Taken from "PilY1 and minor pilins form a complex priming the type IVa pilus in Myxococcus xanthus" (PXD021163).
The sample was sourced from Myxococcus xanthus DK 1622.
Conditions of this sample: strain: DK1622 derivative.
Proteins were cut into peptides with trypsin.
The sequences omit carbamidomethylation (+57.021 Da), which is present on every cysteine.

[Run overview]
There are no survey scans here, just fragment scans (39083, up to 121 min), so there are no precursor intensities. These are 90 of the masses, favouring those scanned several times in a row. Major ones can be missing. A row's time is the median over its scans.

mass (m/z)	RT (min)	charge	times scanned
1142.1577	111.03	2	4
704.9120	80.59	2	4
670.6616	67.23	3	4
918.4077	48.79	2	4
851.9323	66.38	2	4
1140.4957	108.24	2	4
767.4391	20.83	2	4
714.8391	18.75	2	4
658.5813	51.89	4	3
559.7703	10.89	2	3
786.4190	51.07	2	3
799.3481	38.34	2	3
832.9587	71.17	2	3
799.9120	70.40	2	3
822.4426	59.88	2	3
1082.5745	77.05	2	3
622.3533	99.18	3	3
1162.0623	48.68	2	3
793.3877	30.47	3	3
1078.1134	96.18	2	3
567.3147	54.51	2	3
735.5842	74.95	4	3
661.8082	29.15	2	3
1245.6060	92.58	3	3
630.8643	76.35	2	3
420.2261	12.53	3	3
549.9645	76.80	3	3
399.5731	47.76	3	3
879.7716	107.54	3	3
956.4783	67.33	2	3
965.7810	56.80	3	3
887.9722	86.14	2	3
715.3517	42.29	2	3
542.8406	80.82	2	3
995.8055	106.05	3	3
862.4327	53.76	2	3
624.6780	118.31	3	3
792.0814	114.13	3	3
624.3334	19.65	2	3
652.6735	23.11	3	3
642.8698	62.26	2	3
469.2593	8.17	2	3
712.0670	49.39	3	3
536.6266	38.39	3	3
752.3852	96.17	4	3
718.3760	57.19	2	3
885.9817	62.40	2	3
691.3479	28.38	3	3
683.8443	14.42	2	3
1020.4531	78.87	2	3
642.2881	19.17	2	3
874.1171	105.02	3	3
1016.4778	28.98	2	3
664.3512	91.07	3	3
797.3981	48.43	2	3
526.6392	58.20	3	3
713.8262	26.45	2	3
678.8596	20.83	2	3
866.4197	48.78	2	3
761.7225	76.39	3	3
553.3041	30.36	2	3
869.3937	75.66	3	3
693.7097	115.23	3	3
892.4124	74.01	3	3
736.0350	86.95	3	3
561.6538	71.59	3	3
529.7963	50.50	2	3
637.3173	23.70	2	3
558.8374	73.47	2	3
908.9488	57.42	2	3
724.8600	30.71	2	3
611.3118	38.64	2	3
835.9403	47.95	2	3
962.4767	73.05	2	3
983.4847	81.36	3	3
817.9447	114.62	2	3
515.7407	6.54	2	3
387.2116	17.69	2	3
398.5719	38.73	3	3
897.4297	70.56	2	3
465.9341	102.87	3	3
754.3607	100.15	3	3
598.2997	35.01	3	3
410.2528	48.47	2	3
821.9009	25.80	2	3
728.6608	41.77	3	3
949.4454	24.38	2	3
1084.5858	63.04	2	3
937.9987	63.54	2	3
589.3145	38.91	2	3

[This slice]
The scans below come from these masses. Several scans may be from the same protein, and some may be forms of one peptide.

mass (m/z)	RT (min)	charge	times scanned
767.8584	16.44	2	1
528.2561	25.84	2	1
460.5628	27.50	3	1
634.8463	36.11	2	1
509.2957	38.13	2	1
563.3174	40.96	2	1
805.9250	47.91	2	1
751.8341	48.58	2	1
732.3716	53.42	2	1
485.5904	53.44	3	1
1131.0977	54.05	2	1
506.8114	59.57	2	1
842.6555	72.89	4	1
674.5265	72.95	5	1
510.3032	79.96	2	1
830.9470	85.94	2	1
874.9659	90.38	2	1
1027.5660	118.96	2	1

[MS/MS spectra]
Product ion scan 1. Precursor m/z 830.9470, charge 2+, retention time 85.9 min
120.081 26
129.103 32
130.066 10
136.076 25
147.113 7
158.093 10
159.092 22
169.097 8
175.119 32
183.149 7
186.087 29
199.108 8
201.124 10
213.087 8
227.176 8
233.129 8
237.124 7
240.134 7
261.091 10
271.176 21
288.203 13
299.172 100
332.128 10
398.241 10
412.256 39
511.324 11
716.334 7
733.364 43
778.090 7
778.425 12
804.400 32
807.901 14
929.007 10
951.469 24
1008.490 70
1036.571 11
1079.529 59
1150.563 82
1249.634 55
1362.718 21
Peak labels:
175.119 y1
733.364 y6
804.400 y7
951.469 y8
1008.490 y9
1079.529 y10
1150.563 y11
1249.634 y12
1362.718 y13
186.087 b2
299.172 b3
412.256 b4
511.324 b5
716.334 y6-NH3
158.093 a2
271.176 a3
169.097 AP internal
227.176 LL internal
120.081 imm(F)
Best candidate: NALLVAAGFAPQFGER
Estimated probability: 99%
Other candidates: none in contention
Protein: DNA-binding protein (MXAN_6796, Q1CXG0)

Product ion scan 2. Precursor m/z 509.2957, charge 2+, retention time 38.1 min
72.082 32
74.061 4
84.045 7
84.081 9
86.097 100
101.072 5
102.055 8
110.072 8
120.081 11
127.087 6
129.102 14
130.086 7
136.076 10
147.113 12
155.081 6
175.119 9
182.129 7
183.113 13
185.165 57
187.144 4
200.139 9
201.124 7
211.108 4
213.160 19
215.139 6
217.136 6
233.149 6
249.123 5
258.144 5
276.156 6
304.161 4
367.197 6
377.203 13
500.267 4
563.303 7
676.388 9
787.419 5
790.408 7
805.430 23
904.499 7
Peak labels:
147.113 y1
276.156 y2
377.203 y3
563.303 y5
676.388 y6
805.430 y7
904.499 y8
213.160 b2
129.102 y1-H2O
130.086 y1-NH3
258.144 y2-H2O
787.419 y7-H2O
185.165 a2
183.113 LS-H2O internal
201.124 LS internal
72.082 imm(V)
74.061 imm(T)
84.045 imm(E-H2O)
84.081 imm(K-NH3)
86.097 imm(L/I)
102.055 imm(E)
Best candidate: IVELSVTEK
Estimated probability: 99%
Other candidates: none in contention
Protein: EfeO-type cupredoxin-like domain-containing protein (MXAN_5794, Q1D092)

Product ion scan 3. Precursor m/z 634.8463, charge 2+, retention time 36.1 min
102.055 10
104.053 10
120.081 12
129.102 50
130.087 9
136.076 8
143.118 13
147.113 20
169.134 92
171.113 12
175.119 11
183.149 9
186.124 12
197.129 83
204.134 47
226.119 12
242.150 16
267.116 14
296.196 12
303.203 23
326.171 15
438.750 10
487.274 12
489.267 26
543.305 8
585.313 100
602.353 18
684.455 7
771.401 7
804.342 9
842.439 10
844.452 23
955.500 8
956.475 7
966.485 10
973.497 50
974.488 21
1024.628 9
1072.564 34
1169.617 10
Peak labels:
147.113 y1
204.134 y2
303.203 y3
489.267 y5
602.353 y6
844.452 y8
973.497 y9
1072.564 y10
1169.617 y11
585.313 y11^2+
197.129 b2
296.196 b3
966.485 b9
129.102 y1-H2O
130.087 y1-NH3
186.124 y2-H2O
956.475 y9-NH3
169.134 a2
143.118 LG-CO internal
171.113 LG internal
242.150 QL internal
326.171 PVE internal
102.055 imm(E)
Best candidate: VPVENQLGEVGK
Estimated probability: 99%
Other candidates: none in contention
Protein: Acyl-CoA dehydrogenase (MXAN_5616, Q1D0R8)

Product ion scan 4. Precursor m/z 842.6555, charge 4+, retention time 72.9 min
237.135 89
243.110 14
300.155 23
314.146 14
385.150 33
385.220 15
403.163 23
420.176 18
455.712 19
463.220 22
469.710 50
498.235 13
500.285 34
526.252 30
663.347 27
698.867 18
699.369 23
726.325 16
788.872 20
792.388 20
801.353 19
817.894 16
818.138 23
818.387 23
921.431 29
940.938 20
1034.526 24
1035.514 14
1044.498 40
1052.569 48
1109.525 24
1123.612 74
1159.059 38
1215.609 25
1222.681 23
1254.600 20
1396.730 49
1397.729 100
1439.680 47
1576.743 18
Peak labels:
500.285 y4
663.347 y5
792.388 y6
921.431 y7
1254.600 y10
1439.680 y13
1576.743 y14
788.872 y14^2+
1109.525 y20^2+
1159.059 y21^2+
1215.609 y22^2+
1044.498 y29^3+
817.894 y30^4+
237.135 b2
801.353 b8
469.710 b9^2+
526.252 b10^2+
726.325 b14^2+
385.220 y3-H2O
243.110 GGAG internal
463.220 GYIE internal
818.138 y30^4+ iso1
818.387 y30^4+ iso2
Best candidate: VHGSESFGHLVDDAVQLHGGAGYIEEYPVER
Estimated probability: 90%
Other candidates: none in contention
Protein: Acyl-CoA dehydrogenase (MXAN_5616, Q1D0R8)

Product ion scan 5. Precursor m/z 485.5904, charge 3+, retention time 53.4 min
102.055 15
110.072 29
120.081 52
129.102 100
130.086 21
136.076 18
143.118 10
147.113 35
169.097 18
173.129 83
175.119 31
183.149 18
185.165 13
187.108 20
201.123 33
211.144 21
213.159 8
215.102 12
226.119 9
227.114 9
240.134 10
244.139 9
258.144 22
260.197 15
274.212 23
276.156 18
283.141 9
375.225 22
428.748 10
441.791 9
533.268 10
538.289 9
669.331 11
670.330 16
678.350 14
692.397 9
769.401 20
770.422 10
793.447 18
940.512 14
Peak labels:
147.113 y1
276.156 y2
375.225 y3
692.397 y6
793.447 y7
940.512 y8
678.350 y12^2+
215.102 b2
129.102 y1-H2O
130.086 y1-NH3
258.144 y2-H2O
669.331 y12-H2O^2+
187.108 a2
102.055 imm(E)
120.081 imm(F)
Best candidate: VDGDKFTGFIVEK
Estimated probability: 99%
Other candidates: none in contention
Protein: Acyl-CoA dehydrogenase (MXAN_5616, Q1D0R8)

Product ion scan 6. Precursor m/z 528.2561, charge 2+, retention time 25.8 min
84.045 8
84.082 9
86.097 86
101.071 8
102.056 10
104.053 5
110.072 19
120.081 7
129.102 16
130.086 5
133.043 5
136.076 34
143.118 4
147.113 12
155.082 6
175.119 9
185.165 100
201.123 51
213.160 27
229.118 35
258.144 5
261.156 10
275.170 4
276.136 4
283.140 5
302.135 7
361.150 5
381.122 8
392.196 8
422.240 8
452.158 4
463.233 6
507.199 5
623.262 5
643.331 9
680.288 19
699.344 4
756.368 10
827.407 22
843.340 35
Peak labels:
147.113 y1
261.156 y2
392.196 y3
463.233 y4
623.262 y5
680.288 y6
213.160 b2
129.102 y1-H2O
130.086 y1-NH3
185.165 a2
381.122 YGC internal
452.158 YGCA internal
84.082 imm(K-NH3)
86.097 imm(L/I)
104.053 imm(M)
133.043 imm(C(cam))
136.076 imm(Y)
Best candidate: LVYGCAMNK
Estimated probability: 99%
Other candidates: none in contention
Protein: EfeO-type cupredoxin-like domain-containing protein (MXAN_5794, Q1D092)
Likely co-fragmented peptide: VEAGGGYFQK (2+), giving b2 229.118, y2 275.170, y3 422.240, y6 699.344, y7 756.368, y8 827.407

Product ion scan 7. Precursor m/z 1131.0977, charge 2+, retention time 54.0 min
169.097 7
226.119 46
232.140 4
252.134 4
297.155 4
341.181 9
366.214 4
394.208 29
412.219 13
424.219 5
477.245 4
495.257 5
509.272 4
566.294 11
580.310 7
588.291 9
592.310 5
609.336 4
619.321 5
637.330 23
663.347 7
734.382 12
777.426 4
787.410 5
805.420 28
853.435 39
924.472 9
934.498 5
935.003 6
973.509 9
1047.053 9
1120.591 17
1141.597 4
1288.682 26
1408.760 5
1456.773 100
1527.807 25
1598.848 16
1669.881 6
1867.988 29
Peak labels: nothing assigned
Best candidate: unknown

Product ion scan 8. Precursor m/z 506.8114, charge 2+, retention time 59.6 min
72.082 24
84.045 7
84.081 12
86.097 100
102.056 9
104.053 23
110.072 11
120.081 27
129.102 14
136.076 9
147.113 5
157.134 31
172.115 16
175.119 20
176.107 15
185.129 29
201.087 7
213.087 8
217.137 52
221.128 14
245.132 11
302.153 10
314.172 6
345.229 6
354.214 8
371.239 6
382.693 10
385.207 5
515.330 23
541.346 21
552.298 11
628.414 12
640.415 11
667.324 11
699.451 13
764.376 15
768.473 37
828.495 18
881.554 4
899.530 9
Peak labels:
175.119 y1
515.330 y5
628.414 y6
699.451 y7
828.495 y8
899.530 y9
185.129 b2
314.172 b3
385.207 b4
157.134 a2
84.045 imm(E-H2O)
86.097 imm(L/I)
102.056 imm(E)
Best candidate: LAEALGLGLR
Estimated probability: 99%
Other candidates: none in contention
Protein: DNA-binding protein (MXAN_6796, Q1CXG0)

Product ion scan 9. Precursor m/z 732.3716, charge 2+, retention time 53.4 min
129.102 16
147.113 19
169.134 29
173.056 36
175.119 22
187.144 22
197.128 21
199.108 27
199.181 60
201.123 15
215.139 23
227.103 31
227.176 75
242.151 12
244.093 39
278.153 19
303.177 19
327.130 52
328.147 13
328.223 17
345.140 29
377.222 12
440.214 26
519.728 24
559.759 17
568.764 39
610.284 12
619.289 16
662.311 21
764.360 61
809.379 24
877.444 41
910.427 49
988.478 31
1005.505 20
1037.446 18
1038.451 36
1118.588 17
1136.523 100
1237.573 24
Peak labels:
175.119 y1
303.177 y2
662.311 y5
809.379 y6
910.427 y7
1136.523 y9
568.764 y9^2+
1237.573 y10
619.289 y10^2+
227.176 b2
328.223 b3
559.759 y9-H2O^2+
610.284 y10-H2O^2+
199.181 a2
187.144 LT-CO internal
197.128 LT-H2O internal
199.108 TP internal
215.139 LT internal
227.103 PE internal
Best candidate: ILTPETFTEEQR
Estimated probability: 98%
Other candidates: none in contention
Protein: Acyl-CoA dehydrogenase (MXAN_5616, Q1D0R8)

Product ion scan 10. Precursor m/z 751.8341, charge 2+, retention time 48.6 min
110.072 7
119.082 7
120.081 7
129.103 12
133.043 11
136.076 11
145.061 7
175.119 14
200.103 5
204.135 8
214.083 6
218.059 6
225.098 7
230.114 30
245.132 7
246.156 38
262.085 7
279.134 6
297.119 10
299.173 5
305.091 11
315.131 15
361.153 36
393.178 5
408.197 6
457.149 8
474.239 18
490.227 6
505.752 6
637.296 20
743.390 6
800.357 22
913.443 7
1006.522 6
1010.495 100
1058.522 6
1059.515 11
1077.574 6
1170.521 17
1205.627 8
Peak labels:
175.119 y1
246.156 y2
490.227 y4
637.296 y5
800.357 y6
913.443 y7
1010.495 y8
505.752 y8^2+
1170.521 y9
145.061 b2
214.083 b3-H2O
315.131 b4-H2O
262.085 TC internal
120.081 imm(F)
133.043 imm(C(cam))
136.076 imm(Y)
Best candidate: GSSTCPLYFEDAR
Estimated probability: 99%
Other candidates: none in contention
Protein: Acyl-CoA dehydrogenase (MXAN_5616, Q1D0R8)

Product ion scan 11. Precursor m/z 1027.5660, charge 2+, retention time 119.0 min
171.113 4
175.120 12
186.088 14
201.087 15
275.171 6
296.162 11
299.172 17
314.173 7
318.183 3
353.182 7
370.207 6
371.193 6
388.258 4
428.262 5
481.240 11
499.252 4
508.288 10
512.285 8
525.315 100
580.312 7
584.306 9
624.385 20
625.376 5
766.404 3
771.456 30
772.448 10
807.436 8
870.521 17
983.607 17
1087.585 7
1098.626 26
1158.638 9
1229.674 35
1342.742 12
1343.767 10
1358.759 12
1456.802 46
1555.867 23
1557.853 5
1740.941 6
Peak labels:
175.120 y1
428.262 y4
525.315 y5
624.385 y6
771.456 y7
870.521 y8
983.607 y9
1098.626 y10
1229.674 y11
1456.802 y13
1555.867 y14
1740.941 y16
201.087 b2
314.173 b3
371.193 b4
499.252 b5
508.288 y5-NH3
296.162 b3-H2O
353.182 b4-H2O
481.240 b5-H2O
580.312 b6-H2O
807.436 b8-H2O
171.113 LG internal
186.088 GQ internal
299.172 LGQ internal
370.207 ALGQ internal
Best candidate: EALGQVNLMDLVFVPGPVR
Estimated probability: 90%
Other candidates: none in contention
Protein: DNA-binding protein (MXAN_6796, Q1CXG0)

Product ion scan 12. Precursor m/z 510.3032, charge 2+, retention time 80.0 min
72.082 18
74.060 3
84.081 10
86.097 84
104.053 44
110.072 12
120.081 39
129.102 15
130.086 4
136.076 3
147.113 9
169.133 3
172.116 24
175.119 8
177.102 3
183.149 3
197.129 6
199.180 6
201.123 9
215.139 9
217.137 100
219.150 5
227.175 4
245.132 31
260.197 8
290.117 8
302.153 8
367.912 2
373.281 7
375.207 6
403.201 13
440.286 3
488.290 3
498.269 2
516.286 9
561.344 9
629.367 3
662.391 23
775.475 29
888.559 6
Peak labels:
147.113 y1
260.197 y2
373.281 y3
561.344 y5
662.391 y6
775.475 y7
888.559 y8
245.132 b2
516.286 b5
129.102 y1-H2O
130.086 y1-NH3
217.137 a2
488.290 a5
197.129 IT-H2O internal
199.180 LI-CO internal
215.139 IT internal
227.175 LI internal
290.117 TGM internal
302.153 GML internal
403.201 ITGM internal
74.060 imm(T)
84.081 imm(K-NH3)
86.097 imm(L/I)
104.053 imm(M)
Best candidate: MLITGMLLK
Estimated probability: 99%
Other candidates: none in contention
Protein: Acyl-CoA dehydrogenase (MXAN_5616, Q1D0R8)

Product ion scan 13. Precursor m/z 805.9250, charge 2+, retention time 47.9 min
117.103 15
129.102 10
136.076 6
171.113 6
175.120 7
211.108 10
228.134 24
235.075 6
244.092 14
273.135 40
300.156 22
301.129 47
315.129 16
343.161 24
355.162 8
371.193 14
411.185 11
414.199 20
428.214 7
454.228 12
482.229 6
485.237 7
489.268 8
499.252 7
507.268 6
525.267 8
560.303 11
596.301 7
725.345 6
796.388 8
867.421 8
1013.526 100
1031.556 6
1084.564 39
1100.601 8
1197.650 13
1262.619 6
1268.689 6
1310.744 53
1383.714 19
Peak labels:
489.268 y5
560.303 y6
1013.526 y10
507.268 y10^2+
1084.564 y11
1197.650 y12
1268.689 y13
1383.714 y14
228.134 b2
343.161 b3
414.199 b4
129.102 y1-H2O
211.108 b2-NH3
171.113 VA internal
244.092 QD internal
300.156 DAL internal
315.129 QDA internal
355.162 PQE internal
371.193 DALA internal
428.214 QDAL internal
454.228 PQEV internal
525.267 PQEVA internal
596.301 PQEVAA internal
Best candidate: VQDALAPQEVAAEAAK
Estimated probability: 90%
Other candidates: none in contention
Protein: Acyl-CoA dehydrogenase (MXAN_5616, Q1D0R8)

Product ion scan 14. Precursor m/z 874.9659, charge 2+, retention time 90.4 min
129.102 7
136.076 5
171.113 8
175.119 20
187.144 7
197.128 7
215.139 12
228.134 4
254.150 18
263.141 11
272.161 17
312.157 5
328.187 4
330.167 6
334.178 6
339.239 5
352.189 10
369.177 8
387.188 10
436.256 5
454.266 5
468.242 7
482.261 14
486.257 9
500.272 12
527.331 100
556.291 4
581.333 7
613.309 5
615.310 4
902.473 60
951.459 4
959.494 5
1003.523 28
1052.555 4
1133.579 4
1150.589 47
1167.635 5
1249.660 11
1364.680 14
Peak labels:
175.119 y1
527.331 y5
902.473 y8
1003.523 y9
1150.589 y10
1249.660 y11
1364.680 y12
171.113 b2
272.161 b3
500.272 b5
254.150 b3-H2O
482.261 b5-H2O
581.333 b6-H2O
187.144 TL-CO internal
197.128 TL-H2O internal
215.139 TL internal
312.157 TLD-H2O internal
328.187 LDV internal
330.167 TLD internal
387.188 GTLD internal
136.076 imm(Y)
Best candidate: LGTLDVFTPYDPAALR
Estimated probability: 99%
Other candidates: none in contention
Protein: Acyl-CoA dehydrogenase (MXAN_5616, Q1D0R8)

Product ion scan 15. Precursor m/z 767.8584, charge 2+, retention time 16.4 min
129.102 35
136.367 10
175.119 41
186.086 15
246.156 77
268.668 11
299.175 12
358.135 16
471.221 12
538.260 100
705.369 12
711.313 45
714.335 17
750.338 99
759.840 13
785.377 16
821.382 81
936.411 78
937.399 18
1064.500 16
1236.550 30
Peak labels:
175.119 y1
246.156 y2
538.260 y4
750.338 y6
821.382 y7
936.411 y8
1064.500 y9
1236.550 y11
711.313 y13^2+
299.175 b3
471.221 b5
714.335 b7
785.377 b8
186.086 GQ internal
358.135 GQGD internal
Best candidate: LGQGDKDAPDYEAR
Estimated probability: 99%
Other candidates: none in contention
Protein: Acyl-CoA dehydrogenase (MXAN_5616, Q1D0R8)

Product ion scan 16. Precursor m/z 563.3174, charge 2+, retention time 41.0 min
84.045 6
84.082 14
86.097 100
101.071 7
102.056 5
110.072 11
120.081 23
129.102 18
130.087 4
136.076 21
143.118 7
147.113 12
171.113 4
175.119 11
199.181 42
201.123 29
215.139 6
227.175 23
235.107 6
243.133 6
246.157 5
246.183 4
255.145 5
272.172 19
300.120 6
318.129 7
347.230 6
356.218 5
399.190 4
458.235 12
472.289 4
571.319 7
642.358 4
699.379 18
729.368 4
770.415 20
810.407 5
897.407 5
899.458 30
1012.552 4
Peak labels:
175.119 y1
272.172 y2
458.235 y4
571.319 y5
642.358 y6
699.379 y7
770.415 y8
899.458 y9
227.175 b2
356.218 b3
255.145 y2-NH3
199.181 a2
143.118 LG-CO internal
171.113 LG internal
215.139 LE-CO internal
243.133 LE internal
84.045 imm(E-H2O)
86.097 imm(L/I)
102.056 imm(E)
Best candidate: ILEAGALGEPR
Estimated probability: 99%
Other candidates: none in contention
Protein: GNAT family N-acetyltransferase (BHS09_06865, A0AAE6FX41)

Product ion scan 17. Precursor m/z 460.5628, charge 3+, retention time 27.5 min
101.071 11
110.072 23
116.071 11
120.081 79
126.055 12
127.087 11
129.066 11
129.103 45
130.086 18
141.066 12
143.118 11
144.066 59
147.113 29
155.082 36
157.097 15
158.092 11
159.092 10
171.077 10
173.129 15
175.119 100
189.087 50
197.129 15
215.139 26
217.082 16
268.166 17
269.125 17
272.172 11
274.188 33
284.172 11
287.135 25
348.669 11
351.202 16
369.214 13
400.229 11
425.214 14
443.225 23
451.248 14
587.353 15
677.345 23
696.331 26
Peak labels:
147.113 y1
284.172 y2
696.331 y6
348.669 y6^2+
217.082 b2
129.103 y1-H2O
130.086 y1-NH3
189.087 a2
268.166 PGL internal
369.214 TPGL internal
110.072 imm(H)
Best candidate: DTPGLTVGPEEHK
Estimated probability: 90%
Other candidates: none in contention
Protein: Acyl-CoA dehydrogenase (MXAN_5616, Q1D0R8)

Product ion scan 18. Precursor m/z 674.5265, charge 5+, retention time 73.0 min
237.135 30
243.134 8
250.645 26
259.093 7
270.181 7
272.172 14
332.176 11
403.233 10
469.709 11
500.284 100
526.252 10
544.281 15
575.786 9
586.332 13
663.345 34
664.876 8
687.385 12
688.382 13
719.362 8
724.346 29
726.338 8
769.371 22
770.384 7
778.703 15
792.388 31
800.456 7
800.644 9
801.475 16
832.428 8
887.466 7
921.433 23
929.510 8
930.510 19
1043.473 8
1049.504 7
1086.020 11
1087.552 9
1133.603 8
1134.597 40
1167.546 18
Peak labels:
403.233 y3
500.284 y4
250.645 y4^2+
663.345 y5
332.176 y5^2+
792.388 y6
921.433 y7
237.135 b2
469.709 b9^2+
526.252 b10^2+
575.786 b11^2+
726.338 b14^2+
1086.020 b22^2+
724.346 b22^3+
1167.546 b23^2+
778.703 b23^3+
243.134 IE internal
259.093 EE internal
Best candidate: VHGSESFGHLVDDAVQLHGGAGYIEEYPVER as its M+1 isotope
Estimated probability: 90%
Other candidates: none in contention
Protein: Acyl-CoA dehydrogenase (MXAN_5616, Q1D0R8)

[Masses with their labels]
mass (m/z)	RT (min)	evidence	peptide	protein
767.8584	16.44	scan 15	LGQGDKDAPDYEAR	Acyl-CoA dehydrogenase (Q1D0R8)
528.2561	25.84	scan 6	LVYGCAMNK	EfeO-type cupredoxin-like domain-containing protein (Q1D092)
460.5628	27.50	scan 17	DTPGLTVGPEEHK	Acyl-CoA dehydrogenase (Q1D0R8)
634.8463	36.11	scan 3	VPVENQLGEVGK	Acyl-CoA dehydrogenase (Q1D0R8)
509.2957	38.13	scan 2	IVELSVTEK	EfeO-type cupredoxin-like domain-containing protein (Q1D092)
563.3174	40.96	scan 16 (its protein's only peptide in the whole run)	ILEAGALGEPR	GNAT family N-acetyltransferase (A0AAE6FX41) (rests on one peptide)
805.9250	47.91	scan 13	VQDALAPQEVAAEAAK	Acyl-CoA dehydrogenase (Q1D0R8)
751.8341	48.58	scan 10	GSSTCPLYFEDAR	Acyl-CoA dehydrogenase (Q1D0R8)
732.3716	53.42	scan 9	ILTPETFTEEQR	Acyl-CoA dehydrogenase (Q1D0R8)
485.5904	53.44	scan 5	VDGDKFTGFIVEK	Acyl-CoA dehydrogenase (Q1D0R8)
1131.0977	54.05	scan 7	unknown	-
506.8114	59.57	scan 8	LAEALGLGLR	DNA-binding protein (Q1CXG0)
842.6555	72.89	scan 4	VHGSESFGHLVDDAVQLHGGAGYIEEYPVER	Acyl-CoA dehydrogenase (Q1D0R8)
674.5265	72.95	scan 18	VHGSESFGHLVDDAVQLHGGAGYIEEYPVER as its M+1 isotope	Acyl-CoA dehydrogenase (Q1D0R8)
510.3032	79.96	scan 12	MLITGMLLK	Acyl-CoA dehydrogenase (Q1D0R8)
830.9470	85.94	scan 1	NALLVAAGFAPQFGER	DNA-binding protein (Q1CXG0)
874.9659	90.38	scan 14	LGTLDVFTPYDPAALR	Acyl-CoA dehydrogenase (Q1D0R8)
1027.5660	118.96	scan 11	EALGQVNLMDLVFVPGPVR	DNA-binding protein (Q1CXG0)

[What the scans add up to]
- Scans 1, 8 and 11: 3 peptides of DNA-binding protein (MXAN_6796, Q1CXG0). These scans cover residues 49-58, 61-76 and 127-145 of its 243 residues.
- Scans 2 and 6: 2 peptides of EfeO-type cupredoxin-like domain-containing protein (MXAN_5794, Q1D092). These scans cover residues 51-59 and 119-127 of its 136 residues.
- Scans 3, 4, 5, 9, 10, 12, 13, 14, 15, 17 and 18: 10 peptides of Acyl-CoA dehydrogenase (MXAN_5616, Q1D0R8). These scans cover residues 29-40, 204-229, 234-258, 338-351, 368-398, 418-426, 456-471 and 568-583 of its 601 residues.